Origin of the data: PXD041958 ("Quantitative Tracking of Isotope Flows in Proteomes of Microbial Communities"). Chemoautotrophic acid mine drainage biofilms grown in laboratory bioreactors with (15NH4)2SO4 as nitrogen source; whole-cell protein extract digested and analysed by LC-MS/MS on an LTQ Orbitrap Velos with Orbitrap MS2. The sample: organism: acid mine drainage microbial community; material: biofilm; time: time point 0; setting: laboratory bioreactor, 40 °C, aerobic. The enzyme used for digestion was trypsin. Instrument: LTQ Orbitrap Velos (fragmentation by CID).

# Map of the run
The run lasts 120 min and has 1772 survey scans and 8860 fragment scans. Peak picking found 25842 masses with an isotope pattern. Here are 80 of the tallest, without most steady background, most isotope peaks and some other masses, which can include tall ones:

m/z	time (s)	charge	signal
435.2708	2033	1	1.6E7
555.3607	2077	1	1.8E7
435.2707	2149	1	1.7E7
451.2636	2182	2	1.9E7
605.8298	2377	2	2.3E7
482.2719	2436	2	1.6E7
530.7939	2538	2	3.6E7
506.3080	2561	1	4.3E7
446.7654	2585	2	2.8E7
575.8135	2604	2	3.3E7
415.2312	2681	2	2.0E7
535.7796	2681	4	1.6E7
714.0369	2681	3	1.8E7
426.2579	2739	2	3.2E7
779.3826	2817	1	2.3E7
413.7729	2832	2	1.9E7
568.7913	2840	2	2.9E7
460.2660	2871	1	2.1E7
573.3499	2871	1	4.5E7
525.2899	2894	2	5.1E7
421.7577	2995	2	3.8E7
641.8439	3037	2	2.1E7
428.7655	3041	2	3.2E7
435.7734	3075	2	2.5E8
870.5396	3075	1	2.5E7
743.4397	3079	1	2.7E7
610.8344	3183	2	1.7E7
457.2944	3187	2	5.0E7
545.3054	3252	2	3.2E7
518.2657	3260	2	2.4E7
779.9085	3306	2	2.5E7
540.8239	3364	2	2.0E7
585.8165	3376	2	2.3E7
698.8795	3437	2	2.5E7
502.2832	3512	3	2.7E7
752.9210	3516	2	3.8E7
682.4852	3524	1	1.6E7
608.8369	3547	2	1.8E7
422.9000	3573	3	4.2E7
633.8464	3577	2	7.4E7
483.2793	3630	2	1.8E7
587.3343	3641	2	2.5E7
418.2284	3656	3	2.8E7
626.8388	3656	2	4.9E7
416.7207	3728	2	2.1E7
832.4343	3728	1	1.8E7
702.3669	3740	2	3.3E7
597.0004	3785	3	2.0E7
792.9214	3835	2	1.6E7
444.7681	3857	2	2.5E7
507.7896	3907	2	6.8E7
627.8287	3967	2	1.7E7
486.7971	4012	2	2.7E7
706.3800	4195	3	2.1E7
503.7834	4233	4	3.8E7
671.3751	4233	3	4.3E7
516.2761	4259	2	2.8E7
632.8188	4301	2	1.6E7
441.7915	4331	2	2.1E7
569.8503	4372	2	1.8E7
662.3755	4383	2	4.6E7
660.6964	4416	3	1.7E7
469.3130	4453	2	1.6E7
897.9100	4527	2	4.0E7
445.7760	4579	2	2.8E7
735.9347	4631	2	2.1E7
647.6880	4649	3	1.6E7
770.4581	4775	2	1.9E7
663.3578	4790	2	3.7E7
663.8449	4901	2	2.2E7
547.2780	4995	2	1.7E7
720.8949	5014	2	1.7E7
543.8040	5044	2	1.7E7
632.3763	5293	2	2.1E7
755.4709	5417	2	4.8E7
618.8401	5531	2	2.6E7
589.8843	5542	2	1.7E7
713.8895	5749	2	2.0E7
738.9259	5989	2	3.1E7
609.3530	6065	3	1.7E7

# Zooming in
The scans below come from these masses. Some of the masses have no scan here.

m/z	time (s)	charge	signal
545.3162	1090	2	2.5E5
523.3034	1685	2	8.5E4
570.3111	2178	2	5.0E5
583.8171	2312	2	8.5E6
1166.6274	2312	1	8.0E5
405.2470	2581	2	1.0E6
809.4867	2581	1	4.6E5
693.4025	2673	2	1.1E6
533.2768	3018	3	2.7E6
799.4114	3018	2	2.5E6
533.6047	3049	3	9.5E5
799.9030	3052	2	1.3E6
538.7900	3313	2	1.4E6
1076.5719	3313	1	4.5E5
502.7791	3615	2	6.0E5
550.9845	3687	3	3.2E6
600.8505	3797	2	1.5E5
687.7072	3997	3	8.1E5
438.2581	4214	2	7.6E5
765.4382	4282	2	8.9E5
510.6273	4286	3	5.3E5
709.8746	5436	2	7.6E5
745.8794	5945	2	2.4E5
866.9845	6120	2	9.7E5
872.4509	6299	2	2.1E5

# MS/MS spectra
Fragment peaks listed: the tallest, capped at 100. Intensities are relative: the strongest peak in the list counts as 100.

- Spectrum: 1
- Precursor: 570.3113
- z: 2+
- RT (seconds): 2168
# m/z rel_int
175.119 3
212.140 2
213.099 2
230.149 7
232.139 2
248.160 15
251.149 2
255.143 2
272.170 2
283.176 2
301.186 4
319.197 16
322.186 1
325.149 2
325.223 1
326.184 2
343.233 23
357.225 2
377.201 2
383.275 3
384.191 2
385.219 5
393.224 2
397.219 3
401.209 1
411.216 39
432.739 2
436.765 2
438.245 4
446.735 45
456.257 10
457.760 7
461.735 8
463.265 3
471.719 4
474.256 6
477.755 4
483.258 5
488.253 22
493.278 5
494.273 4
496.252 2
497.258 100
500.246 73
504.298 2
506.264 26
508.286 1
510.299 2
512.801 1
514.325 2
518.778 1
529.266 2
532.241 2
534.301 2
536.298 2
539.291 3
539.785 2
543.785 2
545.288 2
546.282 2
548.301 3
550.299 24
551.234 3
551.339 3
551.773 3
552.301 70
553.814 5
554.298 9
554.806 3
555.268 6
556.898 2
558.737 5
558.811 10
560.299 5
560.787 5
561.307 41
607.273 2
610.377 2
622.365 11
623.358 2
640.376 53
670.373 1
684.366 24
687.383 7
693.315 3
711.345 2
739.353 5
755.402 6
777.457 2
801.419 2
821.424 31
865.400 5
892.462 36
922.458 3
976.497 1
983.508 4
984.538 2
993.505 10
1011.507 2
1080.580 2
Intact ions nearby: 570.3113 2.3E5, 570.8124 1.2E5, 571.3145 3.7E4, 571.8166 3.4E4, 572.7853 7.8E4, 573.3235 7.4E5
Fragment ions:
mz,ion
248.160,y2
319.197,y3
456.257,y4
640.376,y6
755.402,y7
983.508,y9
385.219,b3
500.246,b4
684.366,b6
821.424,b7
411.216,b7^2+
892.462,b8
446.735,b8^2+
993.505,b9
497.258,b9^2+
230.149,y2-18
301.186,y3-18
438.245,y4-18
622.365,y6-18
483.258,y9-18^2+
488.253,b9-18^2+
357.225,a3
561.307,parent-18^2+
251.149,LH internal
322.186,ALH internal
393.224,ALHA internal
Assignment: RVEDALHATK, probability 99%

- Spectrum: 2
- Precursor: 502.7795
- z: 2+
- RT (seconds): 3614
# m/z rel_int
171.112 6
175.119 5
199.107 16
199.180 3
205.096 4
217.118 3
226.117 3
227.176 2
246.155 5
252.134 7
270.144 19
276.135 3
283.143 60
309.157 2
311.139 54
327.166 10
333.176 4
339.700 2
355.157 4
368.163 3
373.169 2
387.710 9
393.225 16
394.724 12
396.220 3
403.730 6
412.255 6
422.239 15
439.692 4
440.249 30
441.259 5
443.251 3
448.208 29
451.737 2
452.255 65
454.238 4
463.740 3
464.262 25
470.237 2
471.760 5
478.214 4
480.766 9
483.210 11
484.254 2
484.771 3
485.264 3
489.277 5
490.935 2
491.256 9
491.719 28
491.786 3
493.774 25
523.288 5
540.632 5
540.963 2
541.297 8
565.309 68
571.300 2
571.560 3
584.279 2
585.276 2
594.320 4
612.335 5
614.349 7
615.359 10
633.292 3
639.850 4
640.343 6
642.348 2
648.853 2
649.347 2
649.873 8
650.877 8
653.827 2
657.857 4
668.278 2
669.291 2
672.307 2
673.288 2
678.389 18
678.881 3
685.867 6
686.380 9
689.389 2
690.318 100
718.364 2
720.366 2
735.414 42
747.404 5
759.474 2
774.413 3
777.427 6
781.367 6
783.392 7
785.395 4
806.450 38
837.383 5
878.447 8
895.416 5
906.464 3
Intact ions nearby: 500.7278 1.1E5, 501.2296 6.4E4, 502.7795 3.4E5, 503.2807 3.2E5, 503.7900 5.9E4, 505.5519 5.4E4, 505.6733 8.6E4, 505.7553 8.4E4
Fragment ions:
mz,ion
175.119,y1
246.155,y2
393.225,y3
464.262,y4
565.309,y5
678.389,y6
339.700,y6^2+
735.414,y7
806.450,y8
403.730,y8^2+
452.255,y9^2+
199.107,b2
270.144,b3
327.166,b4
440.249,b5
541.297,b6
612.335,b7
394.724,y8-18^2+
443.251,y9-18^2+
252.134,b3-18
309.157,b4-18
422.239,b5-18
523.288,b6-18
594.320,b7-18
171.112,a2
412.255,a5
493.774,parent-18^2+
226.117,PAG internal
Assignment: TPAGLTAFAR, probability 99%

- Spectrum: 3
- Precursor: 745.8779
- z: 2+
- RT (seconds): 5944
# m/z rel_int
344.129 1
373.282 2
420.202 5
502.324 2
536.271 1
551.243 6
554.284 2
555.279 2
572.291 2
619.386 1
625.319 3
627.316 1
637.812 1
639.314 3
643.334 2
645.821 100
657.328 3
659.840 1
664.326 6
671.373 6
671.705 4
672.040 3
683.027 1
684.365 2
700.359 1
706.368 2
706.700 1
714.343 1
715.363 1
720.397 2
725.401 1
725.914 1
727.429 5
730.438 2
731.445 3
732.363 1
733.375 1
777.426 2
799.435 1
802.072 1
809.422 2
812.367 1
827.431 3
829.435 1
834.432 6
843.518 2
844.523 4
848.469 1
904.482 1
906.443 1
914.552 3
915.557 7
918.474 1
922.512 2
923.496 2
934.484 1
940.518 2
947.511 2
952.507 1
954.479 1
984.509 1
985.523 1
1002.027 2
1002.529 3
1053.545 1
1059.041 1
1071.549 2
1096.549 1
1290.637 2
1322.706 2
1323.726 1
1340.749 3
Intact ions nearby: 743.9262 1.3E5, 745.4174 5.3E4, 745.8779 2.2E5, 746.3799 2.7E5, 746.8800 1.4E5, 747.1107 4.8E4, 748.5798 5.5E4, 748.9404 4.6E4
Fragment ions:
mz,ion
420.202,y3
551.243,y4
664.326,y5
834.432,y7
947.511,y8
1290.637,y11
645.821,y11^2+
657.328,b6
714.343,b7
827.431,b8
940.518,b9
1071.549,b10
639.314,b6-18
809.422,b8-18
922.512,b9-18
1053.545,b10-18
799.435,a8
344.129,PMD internal
627.316,PMDIGI internal
Assignment: SIPMDIGIIMNMR, probability 99%

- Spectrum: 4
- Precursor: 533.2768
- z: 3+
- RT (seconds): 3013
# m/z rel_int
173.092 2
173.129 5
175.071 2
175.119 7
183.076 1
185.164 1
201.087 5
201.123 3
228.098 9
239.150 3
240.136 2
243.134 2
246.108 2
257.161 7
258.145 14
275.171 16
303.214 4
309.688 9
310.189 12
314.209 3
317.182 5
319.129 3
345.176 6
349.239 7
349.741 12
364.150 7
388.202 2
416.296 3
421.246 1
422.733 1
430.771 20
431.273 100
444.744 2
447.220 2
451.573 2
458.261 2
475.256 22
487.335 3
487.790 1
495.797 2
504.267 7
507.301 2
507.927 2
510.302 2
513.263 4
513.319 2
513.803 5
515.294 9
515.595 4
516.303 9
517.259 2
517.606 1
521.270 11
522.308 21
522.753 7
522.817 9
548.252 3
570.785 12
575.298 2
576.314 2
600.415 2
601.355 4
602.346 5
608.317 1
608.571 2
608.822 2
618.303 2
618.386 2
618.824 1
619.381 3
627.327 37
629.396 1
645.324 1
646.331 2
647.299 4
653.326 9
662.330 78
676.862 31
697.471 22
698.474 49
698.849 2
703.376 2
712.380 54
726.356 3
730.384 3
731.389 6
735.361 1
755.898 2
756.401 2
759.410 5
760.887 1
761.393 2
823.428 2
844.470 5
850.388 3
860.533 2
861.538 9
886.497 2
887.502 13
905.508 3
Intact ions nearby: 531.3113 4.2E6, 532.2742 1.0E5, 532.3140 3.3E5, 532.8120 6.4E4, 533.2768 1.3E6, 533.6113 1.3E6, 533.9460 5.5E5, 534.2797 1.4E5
Fragment ions:
mz,ion
275.171,y2
447.220,y4
647.299,y6
388.202,y7^2+
444.744,y8^2+
570.785,y10^2+
627.327,y11^2+
676.862,y12^2+
712.380,y13^2+
475.256,y13^3+
755.898,y14^2+
175.071,b2
246.108,b3
345.176,b4
458.261,b5
823.428,b8
662.330,b13^2+
726.356,b14^2+
257.161,y2-18
258.145,y2-17
504.267,y9-18^2+
703.376,y13-18^2+
228.098,b3-18
653.326,b13-18^2+
317.182,a4
756.401,y14^2+ iso1
Assignment: SSAVLDHLKAEGDQK, probability 99%

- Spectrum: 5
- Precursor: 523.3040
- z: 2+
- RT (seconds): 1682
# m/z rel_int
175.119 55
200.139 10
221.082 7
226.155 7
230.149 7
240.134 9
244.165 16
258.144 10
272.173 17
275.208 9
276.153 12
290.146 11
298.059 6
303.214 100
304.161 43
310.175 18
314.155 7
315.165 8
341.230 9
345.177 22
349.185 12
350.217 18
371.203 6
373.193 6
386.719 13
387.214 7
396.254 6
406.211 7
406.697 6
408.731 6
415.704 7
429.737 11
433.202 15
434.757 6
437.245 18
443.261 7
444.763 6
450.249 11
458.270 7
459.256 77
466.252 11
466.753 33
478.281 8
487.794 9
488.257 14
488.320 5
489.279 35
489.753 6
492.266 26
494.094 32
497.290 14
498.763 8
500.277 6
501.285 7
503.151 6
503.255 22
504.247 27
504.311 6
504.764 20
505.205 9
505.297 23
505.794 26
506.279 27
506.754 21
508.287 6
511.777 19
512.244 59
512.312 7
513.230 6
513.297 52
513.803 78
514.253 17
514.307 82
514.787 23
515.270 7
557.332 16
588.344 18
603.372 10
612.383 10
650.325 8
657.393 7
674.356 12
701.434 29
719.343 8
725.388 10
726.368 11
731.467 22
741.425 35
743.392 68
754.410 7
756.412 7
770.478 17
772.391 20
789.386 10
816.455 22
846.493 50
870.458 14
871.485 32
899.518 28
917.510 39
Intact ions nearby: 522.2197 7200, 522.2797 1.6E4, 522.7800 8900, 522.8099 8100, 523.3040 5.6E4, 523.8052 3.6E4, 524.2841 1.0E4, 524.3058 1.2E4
Fragment ions:
mz,ion
175.119,y1
303.214,y2
489.279,y4
588.344,y5
701.434,y6
816.455,y7
408.731,y7^2+
917.510,y8
459.256,y8^2+
230.149,b2
345.177,b3
557.332,b5
743.392,b7
871.485,b8
450.249,y8-18^2+
725.388,b7-18
726.368,b7-17
514.787,parent-17^2+
315.165,GEK internal
Assignment: KTDLVGEKR, probability 99%

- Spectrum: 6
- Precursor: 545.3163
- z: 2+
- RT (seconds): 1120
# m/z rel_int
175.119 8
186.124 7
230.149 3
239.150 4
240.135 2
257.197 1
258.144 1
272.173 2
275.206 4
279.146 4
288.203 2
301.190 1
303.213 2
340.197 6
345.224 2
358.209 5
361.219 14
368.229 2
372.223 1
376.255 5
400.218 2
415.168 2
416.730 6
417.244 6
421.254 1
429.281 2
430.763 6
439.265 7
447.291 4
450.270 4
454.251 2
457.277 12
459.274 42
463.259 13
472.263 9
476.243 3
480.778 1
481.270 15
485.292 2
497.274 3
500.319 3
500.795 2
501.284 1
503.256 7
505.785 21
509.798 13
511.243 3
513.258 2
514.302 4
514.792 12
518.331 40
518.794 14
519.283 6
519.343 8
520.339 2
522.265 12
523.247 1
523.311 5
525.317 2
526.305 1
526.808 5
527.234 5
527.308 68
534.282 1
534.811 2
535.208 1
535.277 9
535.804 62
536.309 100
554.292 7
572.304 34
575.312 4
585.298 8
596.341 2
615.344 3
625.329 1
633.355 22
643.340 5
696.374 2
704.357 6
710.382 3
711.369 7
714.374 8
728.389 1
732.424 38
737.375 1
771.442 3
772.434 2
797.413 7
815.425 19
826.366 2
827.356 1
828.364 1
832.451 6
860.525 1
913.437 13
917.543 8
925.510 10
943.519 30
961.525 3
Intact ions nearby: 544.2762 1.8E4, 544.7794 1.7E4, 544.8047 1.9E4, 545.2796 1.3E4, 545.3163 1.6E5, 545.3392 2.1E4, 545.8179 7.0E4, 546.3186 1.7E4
Fragment ions:
mz,ion
275.206,y2
376.255,y3
447.291,y4
518.331,y5
633.355,y6
732.424,y7
860.525,y8
430.763,y8^2+
917.543,y9
459.274,y9^2+
509.798,y10^2+
358.209,b4
457.277,b5
572.304,b6
643.340,b7
714.374,b8
815.425,b9
943.519,b10
472.263,b10^2+
257.197,y2-18
429.281,y4-18
500.319,y5-18
615.344,y6-18
450.270,y9-18^2+
500.795,y10-18^2+
501.284,y10-17^2+
340.197,b4-18
439.265,b5-18
554.292,b6-18
625.329,b7-18
797.413,b9-18
925.510,b10-18
463.259,b10-18^2+
536.309,parent-18^2+
186.124,GK internal
230.149,TK internal
372.223,AATK internal
400.218,GKVD internal
Assignment: ATGKVDAATKK, probability 99%

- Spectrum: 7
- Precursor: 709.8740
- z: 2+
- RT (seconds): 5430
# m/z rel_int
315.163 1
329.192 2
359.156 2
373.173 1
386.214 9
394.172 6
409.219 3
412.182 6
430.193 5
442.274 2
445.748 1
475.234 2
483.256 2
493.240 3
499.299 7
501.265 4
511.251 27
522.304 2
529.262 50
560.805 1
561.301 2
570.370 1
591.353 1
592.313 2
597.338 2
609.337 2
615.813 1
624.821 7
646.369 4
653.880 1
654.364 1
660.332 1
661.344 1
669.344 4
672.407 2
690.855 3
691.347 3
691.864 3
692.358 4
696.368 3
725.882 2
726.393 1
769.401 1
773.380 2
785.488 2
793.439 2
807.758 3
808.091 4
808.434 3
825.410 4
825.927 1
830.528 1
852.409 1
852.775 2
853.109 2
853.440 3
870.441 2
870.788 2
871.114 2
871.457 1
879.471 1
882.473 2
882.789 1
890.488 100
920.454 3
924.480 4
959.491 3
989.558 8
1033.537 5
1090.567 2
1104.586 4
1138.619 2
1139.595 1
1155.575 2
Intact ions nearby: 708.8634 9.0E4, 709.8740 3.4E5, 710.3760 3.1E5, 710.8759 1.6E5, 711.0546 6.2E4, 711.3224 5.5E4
Fragment ions:
mz,ion
329.192,y3
386.214,y4
499.299,y5
646.369,y6
793.439,y7
890.488,y8
445.748,y8^2+
989.558,y9
1104.586,y10
624.821,y12^2+
315.163,b4
430.193,b5
529.262,b6
773.380,b8
920.454,b9
1033.537,b10
1090.567,b11
615.813,y12-18^2+
412.182,b5-18
511.251,b6-18
501.265,a6
359.156,GSDV internal
373.173,LGSD internal
Assignment: GLGSDVPFFLGGPR, probability 99%

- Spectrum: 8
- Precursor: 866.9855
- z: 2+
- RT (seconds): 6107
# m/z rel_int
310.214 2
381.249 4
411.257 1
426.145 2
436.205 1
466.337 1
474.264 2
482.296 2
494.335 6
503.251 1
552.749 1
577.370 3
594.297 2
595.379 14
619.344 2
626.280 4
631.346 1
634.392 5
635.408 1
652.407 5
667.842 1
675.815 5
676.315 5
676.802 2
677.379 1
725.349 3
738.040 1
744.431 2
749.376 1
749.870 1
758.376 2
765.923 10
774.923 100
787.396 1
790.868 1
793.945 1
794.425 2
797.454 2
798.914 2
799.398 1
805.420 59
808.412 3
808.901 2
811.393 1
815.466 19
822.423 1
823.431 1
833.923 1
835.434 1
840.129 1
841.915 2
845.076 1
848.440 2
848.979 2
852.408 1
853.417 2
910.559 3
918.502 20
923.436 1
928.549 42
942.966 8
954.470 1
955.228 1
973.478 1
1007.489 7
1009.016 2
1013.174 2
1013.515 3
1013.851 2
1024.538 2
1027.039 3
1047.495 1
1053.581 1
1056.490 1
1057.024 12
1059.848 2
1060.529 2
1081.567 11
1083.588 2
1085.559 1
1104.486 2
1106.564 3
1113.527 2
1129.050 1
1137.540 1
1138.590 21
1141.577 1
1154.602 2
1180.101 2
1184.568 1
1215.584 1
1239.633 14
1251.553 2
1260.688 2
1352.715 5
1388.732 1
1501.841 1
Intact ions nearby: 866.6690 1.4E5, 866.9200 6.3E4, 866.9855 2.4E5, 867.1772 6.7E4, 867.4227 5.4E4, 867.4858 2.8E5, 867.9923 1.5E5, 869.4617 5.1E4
Fragment ions:
mz,ion
474.264,y4
805.420,y7
918.502,y8
1081.567,y9
1138.590,y10
1239.633,y11
1352.715,y12
774.923,y14^2+
381.249,b4
494.335,b5
595.379,b6
652.407,b7
815.466,b8
928.549,b9
1388.732,b13
1501.841,b14
765.923,y14-18^2+
577.370,b6-18
634.392,b7-18
797.454,b8-18
466.337,a5
310.214,IPV internal
411.257,PVLT internal
631.346,PVLTGY internal
Assignment: AIPVLTGYLPFSELGR, probability 99%

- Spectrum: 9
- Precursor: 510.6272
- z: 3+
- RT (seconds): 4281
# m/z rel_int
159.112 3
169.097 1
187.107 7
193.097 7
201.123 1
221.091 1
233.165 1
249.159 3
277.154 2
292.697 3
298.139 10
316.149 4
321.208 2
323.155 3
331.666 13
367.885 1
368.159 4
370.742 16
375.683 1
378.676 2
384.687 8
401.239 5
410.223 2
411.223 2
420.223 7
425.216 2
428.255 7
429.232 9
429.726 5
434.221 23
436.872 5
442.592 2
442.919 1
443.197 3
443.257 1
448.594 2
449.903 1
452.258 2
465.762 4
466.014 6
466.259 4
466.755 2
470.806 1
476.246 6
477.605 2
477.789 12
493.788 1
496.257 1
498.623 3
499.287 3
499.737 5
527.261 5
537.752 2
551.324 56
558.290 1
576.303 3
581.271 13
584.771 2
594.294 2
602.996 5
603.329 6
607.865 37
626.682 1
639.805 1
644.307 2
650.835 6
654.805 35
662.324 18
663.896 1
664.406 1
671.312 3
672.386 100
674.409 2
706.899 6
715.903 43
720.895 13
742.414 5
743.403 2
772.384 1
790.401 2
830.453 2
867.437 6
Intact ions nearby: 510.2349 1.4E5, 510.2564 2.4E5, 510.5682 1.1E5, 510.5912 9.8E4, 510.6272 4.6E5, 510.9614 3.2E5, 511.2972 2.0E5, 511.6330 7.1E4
Fragment ions:
mz,ion
292.697,y5^2+
321.208,y6^2+
370.742,y7^2+
428.255,y8^2+
477.789,y9^2+
551.324,y10^2+
607.865,y11^2+
672.386,y12^2+
448.594,y12^3+
715.903,y13^2+
477.605,y13^3+
187.107,b2
316.149,b3
429.232,b4
576.303,b5
790.401,b7
706.899,y13-18^2+
169.097,b2-18
298.139,b3-18
411.223,b4-18
558.290,b5-18
772.384,b7-18
159.112,a2
401.239,a4
Assignment: VSEIFVDVGPIAKR, probability 99%

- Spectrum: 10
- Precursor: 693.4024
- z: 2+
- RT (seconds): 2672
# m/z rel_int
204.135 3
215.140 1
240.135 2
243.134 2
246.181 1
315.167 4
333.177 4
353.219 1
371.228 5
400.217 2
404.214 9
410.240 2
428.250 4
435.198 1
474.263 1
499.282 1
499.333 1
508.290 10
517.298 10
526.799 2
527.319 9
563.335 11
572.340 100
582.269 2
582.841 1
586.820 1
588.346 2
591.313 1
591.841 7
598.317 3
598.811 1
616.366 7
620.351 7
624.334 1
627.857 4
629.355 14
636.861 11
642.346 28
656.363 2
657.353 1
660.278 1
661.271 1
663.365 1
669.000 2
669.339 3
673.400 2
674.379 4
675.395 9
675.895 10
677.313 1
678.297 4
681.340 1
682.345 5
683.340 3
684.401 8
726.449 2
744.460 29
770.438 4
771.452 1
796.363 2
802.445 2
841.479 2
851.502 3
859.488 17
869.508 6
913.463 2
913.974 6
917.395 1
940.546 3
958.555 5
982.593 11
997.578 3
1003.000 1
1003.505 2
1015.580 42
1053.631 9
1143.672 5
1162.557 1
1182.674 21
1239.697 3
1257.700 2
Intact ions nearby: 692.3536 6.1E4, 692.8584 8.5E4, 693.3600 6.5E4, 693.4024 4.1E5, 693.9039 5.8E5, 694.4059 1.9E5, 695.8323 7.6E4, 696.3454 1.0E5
Fragment ions:
mz,ion
204.135,y2
333.177,y3
404.214,y4
517.298,y5
616.366,y6
744.460,y7
859.488,y8
958.555,y9
1015.580,y10
508.290,y10^2+
1143.672,y11
572.340,y11^2+
636.861,y12^2+
243.134,b2
371.228,b3
428.250,b4
527.319,b5
642.346,b6
770.438,b7
869.508,b8
982.593,b9
1053.631,b10
1182.674,b11
591.841,b11^2+
1239.697,b12
620.351,b12^2+
315.167,y3-18
726.449,y7-18
841.479,y8-18
940.546,y9-18
563.335,y11-18^2+
627.857,y12-18^2+
353.219,b3-18
410.240,b4-18
624.334,b6-18
851.502,b8-18
215.140,a2
684.401,parent-18^2+
400.217,KGVD internal
Assignment: IEKGVDKVLAEGK, probability 99%

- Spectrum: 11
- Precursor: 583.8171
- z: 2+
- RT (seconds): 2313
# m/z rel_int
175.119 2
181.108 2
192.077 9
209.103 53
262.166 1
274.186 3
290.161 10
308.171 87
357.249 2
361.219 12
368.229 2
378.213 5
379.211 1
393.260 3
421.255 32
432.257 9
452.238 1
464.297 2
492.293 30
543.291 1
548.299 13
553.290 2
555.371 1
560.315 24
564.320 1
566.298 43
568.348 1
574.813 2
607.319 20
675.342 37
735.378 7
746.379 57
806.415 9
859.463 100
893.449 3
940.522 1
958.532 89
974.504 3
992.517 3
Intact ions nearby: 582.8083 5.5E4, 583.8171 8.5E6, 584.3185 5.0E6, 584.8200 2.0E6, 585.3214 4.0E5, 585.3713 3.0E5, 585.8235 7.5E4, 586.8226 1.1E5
Fragment ions:
mz,ion
175.119,y1
274.186,y2
361.219,y3
432.257,y4
560.315,y5
675.342,y6
746.379,y7
859.463,y8
958.532,y9
548.299,y10^2+
209.103,b2
308.171,b3
421.255,b4
492.293,b5
607.319,b6
735.378,b7
806.415,b8
893.449,b9
992.517,b10
543.291,y5-17
940.522,y9-18
290.161,b3-18
974.504,b10-18
181.108,a2
393.260,a4
464.297,a5
574.813,parent-18^2+
Assignment: AHVLADQASVR, probability 99%

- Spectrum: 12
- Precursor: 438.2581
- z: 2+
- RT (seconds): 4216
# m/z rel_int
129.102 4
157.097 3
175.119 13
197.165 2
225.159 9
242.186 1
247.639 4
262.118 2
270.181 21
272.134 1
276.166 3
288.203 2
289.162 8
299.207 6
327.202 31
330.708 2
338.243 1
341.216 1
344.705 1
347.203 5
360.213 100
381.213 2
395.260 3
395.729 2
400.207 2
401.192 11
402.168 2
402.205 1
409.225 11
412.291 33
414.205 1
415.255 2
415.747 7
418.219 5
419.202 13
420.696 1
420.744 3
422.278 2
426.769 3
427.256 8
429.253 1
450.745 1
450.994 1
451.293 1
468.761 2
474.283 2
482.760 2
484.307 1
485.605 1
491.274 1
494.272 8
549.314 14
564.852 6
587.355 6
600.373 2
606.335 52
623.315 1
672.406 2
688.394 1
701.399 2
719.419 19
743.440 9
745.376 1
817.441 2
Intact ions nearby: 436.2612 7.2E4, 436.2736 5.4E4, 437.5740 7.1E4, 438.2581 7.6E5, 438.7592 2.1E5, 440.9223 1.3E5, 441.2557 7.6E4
Fragment ions:
mz,ion
175.119,y1
289.162,y2
549.314,y4
606.335,y5
719.419,y6
360.213,y6^2+
157.097,b2
270.181,b3
327.202,b4
587.355,b6
701.399,b7
272.134,y2-17
418.219,y3-18
419.202,y3-17
422.278,b5-18
129.102,a2
242.186,a3
299.207,a4
429.253,parent-18^2+
262.118,FN internal
Assignment: GVIGIFNR, probability 98%

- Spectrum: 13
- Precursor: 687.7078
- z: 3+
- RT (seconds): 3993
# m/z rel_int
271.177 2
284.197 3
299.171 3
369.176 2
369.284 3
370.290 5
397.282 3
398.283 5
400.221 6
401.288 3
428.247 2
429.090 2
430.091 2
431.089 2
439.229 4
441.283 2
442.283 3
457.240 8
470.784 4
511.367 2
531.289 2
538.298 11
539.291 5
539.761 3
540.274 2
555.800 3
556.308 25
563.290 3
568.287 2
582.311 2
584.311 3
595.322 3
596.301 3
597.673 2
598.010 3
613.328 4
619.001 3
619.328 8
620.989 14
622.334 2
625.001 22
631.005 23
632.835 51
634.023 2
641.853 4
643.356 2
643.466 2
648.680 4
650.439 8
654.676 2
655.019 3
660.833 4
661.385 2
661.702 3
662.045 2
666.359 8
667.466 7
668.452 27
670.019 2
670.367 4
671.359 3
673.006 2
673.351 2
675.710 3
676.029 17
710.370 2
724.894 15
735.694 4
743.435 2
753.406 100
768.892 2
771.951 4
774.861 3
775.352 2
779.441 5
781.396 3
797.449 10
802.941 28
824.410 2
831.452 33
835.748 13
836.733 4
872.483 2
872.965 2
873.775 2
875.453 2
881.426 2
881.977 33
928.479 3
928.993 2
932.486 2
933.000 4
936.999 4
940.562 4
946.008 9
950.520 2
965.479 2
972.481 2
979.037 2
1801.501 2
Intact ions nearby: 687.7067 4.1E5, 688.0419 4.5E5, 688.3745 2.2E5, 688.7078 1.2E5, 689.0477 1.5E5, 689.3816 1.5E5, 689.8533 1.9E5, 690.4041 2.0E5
Fragment ions:
mz,ion
401.288,y3
555.800,y9^2+
584.311,y10^2+
632.835,y11^2+
724.894,y13^2+
753.406,y14^2+
802.941,y15^2+
831.452,y16^2+
881.977,y17^2+
946.008,y18^2+
631.005,y18^3+
299.171,b3
400.221,b4
457.240,b5
556.308,b6
613.328,b7
797.449,b9
872.965,y17-18^2+
936.999,y18-18^2+
439.229,b5-18
538.298,b6-18
595.322,b7-18
596.301,b7-17
666.359,b8-18
779.441,b9-18
271.177,a3
Assignment: VAQTGVGALPGPPEDRDILR, probability 99%

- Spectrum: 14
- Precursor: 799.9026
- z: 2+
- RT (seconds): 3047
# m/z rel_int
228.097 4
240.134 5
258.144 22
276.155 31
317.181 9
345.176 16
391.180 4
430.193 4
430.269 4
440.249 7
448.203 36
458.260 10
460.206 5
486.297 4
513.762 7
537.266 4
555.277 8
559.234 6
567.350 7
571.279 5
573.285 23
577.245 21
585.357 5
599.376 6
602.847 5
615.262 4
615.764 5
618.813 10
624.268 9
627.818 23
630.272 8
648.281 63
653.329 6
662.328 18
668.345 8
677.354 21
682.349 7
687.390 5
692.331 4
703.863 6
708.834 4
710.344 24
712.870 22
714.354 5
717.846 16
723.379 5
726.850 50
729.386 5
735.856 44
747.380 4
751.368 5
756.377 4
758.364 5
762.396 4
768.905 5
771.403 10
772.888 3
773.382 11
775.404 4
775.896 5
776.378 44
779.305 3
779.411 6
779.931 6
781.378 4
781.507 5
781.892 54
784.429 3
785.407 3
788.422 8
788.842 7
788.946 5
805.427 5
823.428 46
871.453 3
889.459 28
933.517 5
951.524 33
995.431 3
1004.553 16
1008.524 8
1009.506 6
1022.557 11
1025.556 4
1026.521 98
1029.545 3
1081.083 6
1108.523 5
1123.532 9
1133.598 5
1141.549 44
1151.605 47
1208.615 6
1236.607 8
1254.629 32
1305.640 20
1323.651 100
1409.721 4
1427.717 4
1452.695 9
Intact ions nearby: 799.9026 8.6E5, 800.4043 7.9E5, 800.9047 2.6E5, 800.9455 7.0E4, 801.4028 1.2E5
Against scan 4, this peptide measures about 0.98 Da heavier. Recurring here: scan 4's b4, b5, b8 and b13^2+. Shifted by that mass, divided by the ion's charge: that scan's b14^2+ to 726.850, y2 to 276.155, y4 to 448.203, y6 to 648.281, y10^2+ to 571.279.
Fragment ions:
mz,ion
276.155,y2
391.180,y3
448.203,y4
577.245,y5
648.281,y6
776.378,y7
889.459,y8
1026.521,y9
513.762,y9^2+
1141.549,y10
571.279,y10^2+
1254.629,y11
627.818,y11^2+
677.354,y12^2+
712.870,y13^2+
345.176,b4
458.260,b5
573.285,b6
710.344,b7
823.428,b8
951.524,b9
1022.557,b10
1151.605,b11
1208.615,b12
1323.651,b13
662.328,b13^2+
1452.695,b14
726.850,b14^2+
258.144,y2-18
430.193,y4-18
559.234,y5-18
630.272,y6-18
758.364,y7-18
871.453,y8-18
1123.532,y10-18
618.813,y11-18^2+
668.345,y12-18^2+
703.863,y13-18^2+
747.380,y14-18^2+
228.097,b3-18
440.249,b5-18
555.277,b6-18
692.331,b7-18
933.517,b9-18
1004.553,b10-18
1133.598,b11-18
1305.640,b13-18
653.329,b13-18^2+
717.846,b14-18^2+
317.181,a4
682.349,a7
Assignment: SSAVLDHLKAEGDQ(+0.98)K, probability 99%

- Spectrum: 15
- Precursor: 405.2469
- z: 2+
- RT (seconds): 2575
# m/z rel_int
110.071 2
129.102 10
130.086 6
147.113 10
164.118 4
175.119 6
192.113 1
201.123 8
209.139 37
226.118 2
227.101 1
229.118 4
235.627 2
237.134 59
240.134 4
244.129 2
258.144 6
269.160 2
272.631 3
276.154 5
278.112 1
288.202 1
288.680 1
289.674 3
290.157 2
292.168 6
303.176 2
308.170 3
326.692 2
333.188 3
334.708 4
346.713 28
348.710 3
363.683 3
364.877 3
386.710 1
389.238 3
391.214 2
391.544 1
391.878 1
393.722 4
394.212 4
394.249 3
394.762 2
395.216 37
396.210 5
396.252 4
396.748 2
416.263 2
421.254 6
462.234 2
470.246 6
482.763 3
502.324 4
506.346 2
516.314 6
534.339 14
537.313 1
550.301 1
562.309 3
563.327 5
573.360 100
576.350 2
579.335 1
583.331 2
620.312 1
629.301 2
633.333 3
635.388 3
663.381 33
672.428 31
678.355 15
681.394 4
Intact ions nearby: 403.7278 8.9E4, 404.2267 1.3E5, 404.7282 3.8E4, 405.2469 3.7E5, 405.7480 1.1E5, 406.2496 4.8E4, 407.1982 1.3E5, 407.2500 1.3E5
Fragment ions:
mz,ion
147.113,y1
276.154,y2
389.238,y3
502.324,y4
573.360,y5
672.428,y6
237.134,b2
308.170,b3
421.254,b4
534.339,b5
663.381,b6
129.102,y1-18
130.086,y1-17
258.144,y2-18
209.139,a2
506.346,a5
635.388,a6
110.071,imm(H)
Assignment: HVALLEK, probability 99%

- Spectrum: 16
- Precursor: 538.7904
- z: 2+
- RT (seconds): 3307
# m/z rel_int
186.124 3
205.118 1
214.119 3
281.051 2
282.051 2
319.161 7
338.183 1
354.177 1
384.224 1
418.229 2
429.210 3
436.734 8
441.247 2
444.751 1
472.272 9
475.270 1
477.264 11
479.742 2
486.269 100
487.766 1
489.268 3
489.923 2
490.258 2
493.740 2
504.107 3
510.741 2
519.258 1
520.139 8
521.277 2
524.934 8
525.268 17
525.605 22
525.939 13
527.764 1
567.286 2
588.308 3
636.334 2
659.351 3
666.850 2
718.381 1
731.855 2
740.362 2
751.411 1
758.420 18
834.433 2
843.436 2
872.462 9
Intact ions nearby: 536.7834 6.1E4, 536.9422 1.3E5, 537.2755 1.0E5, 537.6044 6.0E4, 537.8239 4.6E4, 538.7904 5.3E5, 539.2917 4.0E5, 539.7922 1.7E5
Fragment ions:
mz,ion
205.118,y2
319.161,y3
418.229,y4
489.268,y5
636.334,y6
834.433,y8
441.247,b4
588.308,b5
659.351,b6
758.420,b7
872.462,b8
436.734,b8^2+
486.269,b9^2+
477.264,b9-18^2+
186.124,VN-28 internal
214.119,VN internal
384.224,AVNV internal
Assignment: KNPTFAVNVS, probability 99%

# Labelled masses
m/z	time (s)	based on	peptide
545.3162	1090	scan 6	ATGKVDAATKK
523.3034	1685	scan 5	KTDLVGEKR
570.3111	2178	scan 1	RVEDALHATK
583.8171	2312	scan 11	AHVLADQASVR
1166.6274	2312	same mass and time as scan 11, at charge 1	AHVLADQASVR
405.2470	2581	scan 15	HVALLEK
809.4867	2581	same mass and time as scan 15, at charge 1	HVALLEK
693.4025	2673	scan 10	IEKGVDKVLAEGK
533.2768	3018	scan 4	SSAVLDHLKAEGDQK
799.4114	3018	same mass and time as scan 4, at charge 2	SSAVLDHLKAEGDQK
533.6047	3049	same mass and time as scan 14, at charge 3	SSAVLDHLKAEGDQ(+0.98)K
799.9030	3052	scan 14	SSAVLDHLKAEGDQ(+0.98)K
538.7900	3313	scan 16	KNPTFAVNVS
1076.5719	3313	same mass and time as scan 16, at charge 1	KNPTFAVNVS
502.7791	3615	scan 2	TPAGLTAFAR
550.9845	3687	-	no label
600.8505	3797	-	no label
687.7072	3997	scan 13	VAQTGVGALPGPPEDRDILR
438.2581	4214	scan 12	GVIGIFNR
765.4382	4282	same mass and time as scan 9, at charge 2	VSEIFVDVGPIAKR
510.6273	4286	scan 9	VSEIFVDVGPIAKR
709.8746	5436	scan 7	GLGSDVPFFLGGPR
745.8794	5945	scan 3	SIPMDIGIIMNMR
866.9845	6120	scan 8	AIPVLTGYLPFSELGR
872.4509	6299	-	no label